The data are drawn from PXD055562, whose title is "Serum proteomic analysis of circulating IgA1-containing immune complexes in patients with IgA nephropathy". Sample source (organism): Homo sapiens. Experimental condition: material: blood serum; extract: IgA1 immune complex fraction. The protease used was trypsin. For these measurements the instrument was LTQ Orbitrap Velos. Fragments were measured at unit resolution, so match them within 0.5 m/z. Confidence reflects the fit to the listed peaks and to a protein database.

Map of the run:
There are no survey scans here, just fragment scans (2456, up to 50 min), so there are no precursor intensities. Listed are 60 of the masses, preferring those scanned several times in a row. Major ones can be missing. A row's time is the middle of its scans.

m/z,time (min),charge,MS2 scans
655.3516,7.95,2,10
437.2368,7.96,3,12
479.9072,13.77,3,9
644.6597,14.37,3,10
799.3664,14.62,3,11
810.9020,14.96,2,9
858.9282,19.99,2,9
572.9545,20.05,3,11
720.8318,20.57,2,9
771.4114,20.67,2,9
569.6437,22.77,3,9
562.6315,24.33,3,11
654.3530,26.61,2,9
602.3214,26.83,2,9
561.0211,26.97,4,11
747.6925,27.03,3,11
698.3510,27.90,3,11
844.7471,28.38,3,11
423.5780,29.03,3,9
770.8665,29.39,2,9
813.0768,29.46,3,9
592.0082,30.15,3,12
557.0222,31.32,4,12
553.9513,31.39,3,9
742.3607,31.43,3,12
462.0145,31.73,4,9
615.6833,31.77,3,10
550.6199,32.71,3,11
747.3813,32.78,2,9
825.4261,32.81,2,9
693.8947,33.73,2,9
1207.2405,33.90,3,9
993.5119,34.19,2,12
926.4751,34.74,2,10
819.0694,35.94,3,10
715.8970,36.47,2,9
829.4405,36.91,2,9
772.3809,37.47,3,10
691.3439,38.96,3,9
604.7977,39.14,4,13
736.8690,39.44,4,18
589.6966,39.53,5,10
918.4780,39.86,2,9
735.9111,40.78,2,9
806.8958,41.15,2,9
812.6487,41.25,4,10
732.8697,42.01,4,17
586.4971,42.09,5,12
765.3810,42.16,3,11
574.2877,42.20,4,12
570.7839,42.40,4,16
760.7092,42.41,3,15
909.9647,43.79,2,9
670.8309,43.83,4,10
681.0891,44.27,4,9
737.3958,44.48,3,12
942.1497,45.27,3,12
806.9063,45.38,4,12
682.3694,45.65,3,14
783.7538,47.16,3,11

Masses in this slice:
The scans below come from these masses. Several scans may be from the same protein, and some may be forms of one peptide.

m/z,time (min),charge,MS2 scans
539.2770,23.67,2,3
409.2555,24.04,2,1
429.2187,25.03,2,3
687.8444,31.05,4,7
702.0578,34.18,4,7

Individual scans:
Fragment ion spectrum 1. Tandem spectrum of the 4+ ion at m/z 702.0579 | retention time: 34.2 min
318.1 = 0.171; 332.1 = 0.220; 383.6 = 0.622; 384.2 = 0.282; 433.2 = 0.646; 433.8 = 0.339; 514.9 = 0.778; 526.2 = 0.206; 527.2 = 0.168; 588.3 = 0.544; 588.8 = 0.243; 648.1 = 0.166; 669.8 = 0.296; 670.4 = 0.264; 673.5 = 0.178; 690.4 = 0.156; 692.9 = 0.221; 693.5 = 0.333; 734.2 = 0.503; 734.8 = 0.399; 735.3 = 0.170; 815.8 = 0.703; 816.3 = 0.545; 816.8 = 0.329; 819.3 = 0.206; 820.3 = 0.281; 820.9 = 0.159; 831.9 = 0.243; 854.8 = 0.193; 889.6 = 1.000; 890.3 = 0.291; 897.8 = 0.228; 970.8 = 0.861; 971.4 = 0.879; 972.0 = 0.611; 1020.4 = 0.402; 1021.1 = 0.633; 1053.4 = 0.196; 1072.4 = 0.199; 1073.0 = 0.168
Best match: SRPANHCVYFYGDEISFSCHETSR
Reliability: high
Assigned peaks: 332.1 (b6²⁺), 383.6 (b7²⁺), 433.2 (b8²⁺), 514.9 (b9²⁺), 526.2 (b5), 588.3 (b10²⁺), 669.8 (b11²⁺), 734.2 (y13²⁺), 815.8 (y14²⁺), 819.3 (y7), 820.3 (b14²⁺), 854.8 (y22³⁺), 889.6 (y15²⁺), 971.4 (y16²⁺), 1020.4 (y17²⁺), 1053.4 (y9), 1072.4 (y18²⁺)

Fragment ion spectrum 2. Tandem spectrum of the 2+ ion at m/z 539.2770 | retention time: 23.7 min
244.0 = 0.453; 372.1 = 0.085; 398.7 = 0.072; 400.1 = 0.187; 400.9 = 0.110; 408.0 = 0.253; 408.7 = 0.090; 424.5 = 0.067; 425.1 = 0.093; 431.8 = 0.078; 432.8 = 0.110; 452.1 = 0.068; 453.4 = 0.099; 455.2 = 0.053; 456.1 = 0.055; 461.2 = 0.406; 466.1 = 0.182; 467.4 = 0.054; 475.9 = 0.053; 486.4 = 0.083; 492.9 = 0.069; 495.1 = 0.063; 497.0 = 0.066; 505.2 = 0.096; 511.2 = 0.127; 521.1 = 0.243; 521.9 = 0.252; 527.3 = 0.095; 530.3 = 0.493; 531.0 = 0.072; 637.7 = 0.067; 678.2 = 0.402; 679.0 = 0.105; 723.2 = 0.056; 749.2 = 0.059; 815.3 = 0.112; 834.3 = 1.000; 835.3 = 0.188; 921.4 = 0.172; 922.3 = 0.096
Best match: unassigned

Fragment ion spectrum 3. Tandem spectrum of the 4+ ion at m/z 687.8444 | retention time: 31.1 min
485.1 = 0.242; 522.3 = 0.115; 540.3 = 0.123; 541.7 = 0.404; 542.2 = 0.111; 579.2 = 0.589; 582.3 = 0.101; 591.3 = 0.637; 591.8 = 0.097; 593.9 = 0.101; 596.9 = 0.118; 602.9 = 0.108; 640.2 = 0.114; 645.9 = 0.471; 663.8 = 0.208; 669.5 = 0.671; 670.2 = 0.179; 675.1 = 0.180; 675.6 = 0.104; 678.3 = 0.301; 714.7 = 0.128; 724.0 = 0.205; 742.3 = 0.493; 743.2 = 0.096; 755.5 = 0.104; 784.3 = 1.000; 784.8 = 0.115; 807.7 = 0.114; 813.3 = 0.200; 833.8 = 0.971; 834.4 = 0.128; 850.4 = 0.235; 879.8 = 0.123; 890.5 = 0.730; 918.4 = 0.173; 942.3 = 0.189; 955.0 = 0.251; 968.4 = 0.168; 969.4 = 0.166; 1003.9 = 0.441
Best match: LVIAQAQVSNTGLYRCM(+15.99)AANTAGDHK
Reliability: fairly high
Assigned peaks: 542.2 (y15³⁺), 645.9 (y12²⁺), 742.3 (y7), 743.2 (y7 M+1), 784.3 (y14²⁺), 813.3 (y8), 968.4 (b18²⁺), 1003.9 (b19²⁺)

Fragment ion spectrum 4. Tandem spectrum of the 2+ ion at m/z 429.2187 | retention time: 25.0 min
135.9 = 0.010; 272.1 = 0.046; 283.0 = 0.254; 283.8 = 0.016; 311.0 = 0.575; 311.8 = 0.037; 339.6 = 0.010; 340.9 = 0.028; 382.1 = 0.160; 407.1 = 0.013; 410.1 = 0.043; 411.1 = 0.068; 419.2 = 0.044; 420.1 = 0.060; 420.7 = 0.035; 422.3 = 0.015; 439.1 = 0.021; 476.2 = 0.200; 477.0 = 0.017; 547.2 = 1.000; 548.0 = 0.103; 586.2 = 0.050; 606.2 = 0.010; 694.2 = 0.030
Best match: YFAGFPR
Reliability: high
Assigned peaks: 272.1 (y2), 283.0 (a2), 311.0 (b2), 382.1 (b3), 411.1 (a4), 419.2 (y3), 420.1 (p-H2O²⁺), 439.1 (b4), 476.2 (y4), 477.0 (y4 M+1), 547.2 (y5), 548.0 (y5 M+1), 586.2 (b5), 694.2 (y6)

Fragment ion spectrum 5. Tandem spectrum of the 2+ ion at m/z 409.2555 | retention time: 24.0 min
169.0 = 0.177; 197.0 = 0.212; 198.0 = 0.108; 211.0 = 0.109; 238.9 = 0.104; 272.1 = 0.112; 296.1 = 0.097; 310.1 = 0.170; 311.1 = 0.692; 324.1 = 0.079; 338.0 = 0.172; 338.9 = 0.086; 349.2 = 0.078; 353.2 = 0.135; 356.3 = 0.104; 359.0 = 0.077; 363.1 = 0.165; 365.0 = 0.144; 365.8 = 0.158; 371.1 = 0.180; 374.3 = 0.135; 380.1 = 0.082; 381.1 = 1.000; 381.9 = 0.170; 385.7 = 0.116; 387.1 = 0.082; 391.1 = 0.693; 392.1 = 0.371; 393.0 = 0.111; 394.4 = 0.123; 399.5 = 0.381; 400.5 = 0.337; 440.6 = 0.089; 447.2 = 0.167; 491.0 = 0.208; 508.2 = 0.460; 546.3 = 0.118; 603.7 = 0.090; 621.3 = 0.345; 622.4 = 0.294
Best match: PVLHVPR
Reliability: fairly high
Assigned peaks: 169.0 (a2), 197.0 (b2), 272.1 (y2), 310.1 (b3), 311.1 (y5²⁺), 353.2 (y3-H2O), 371.1 (y3), 447.2 (b4), 508.2 (y4), 546.3 (b5), 621.3 (y5)

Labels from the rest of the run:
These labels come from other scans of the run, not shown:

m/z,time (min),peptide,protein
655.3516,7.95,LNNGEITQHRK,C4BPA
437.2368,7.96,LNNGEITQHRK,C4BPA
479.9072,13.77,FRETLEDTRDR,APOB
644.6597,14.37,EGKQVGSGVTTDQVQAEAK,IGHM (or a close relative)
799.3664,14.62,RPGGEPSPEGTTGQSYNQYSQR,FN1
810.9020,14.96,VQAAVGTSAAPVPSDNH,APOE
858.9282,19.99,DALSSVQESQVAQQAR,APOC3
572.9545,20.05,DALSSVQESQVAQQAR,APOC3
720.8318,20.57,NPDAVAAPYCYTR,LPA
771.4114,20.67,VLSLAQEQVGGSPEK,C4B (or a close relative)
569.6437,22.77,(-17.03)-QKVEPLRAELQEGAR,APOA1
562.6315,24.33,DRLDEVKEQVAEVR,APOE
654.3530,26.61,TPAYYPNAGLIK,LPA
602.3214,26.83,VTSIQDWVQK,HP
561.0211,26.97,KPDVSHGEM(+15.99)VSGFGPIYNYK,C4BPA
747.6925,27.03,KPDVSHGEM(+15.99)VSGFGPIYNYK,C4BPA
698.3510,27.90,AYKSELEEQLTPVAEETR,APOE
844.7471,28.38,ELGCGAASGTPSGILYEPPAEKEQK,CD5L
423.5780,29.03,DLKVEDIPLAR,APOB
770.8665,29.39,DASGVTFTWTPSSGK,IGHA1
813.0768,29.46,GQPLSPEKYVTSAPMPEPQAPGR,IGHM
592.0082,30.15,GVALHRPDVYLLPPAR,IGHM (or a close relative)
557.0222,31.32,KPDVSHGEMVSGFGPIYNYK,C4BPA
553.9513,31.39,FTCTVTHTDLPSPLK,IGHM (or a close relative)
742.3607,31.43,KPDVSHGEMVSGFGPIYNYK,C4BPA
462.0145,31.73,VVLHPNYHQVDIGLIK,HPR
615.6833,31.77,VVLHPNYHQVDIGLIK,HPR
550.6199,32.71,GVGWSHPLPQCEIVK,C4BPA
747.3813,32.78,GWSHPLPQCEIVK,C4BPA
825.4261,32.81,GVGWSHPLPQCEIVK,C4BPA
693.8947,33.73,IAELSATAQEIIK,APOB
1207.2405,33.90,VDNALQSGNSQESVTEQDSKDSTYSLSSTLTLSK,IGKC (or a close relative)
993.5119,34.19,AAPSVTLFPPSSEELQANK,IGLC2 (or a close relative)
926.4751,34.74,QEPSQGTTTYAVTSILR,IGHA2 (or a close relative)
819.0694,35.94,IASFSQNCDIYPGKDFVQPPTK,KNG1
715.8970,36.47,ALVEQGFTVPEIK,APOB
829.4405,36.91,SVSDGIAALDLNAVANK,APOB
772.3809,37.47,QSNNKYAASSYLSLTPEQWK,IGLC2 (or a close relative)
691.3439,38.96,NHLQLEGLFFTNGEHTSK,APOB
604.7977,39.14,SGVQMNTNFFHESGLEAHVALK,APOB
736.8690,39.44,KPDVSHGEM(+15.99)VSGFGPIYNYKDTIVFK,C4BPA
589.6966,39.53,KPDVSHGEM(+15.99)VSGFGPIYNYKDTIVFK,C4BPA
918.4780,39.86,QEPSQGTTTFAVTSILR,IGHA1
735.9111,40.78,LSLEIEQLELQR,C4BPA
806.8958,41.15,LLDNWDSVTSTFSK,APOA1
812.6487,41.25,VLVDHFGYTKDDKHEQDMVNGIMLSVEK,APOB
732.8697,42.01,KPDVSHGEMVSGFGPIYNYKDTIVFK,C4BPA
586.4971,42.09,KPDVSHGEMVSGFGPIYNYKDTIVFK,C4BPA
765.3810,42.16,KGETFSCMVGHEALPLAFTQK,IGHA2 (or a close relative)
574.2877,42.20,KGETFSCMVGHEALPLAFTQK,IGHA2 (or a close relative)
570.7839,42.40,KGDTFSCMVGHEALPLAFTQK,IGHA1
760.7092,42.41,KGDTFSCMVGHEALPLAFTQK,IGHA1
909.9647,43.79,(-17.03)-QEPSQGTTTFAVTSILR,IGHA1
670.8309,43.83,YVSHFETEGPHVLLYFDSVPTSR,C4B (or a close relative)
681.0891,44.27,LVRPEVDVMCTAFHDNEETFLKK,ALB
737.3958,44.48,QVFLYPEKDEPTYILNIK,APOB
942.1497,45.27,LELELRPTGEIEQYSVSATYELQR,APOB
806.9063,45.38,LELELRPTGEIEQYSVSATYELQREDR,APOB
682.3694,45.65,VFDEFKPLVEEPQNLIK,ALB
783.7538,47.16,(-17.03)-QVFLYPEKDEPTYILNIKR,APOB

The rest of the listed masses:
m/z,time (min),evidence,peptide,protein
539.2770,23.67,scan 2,unknown,-
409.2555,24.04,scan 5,PVLHVPR,APOB
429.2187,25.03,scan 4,YFAGFPR,PROS1
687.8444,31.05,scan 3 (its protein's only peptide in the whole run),LVIAQAQVSNTGLYRCM(+15.99)AANTAGDHK,HMCN1 (rests on one peptide)
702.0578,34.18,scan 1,SRPANHCVYFYGDEISFSCHETSR,C4BPA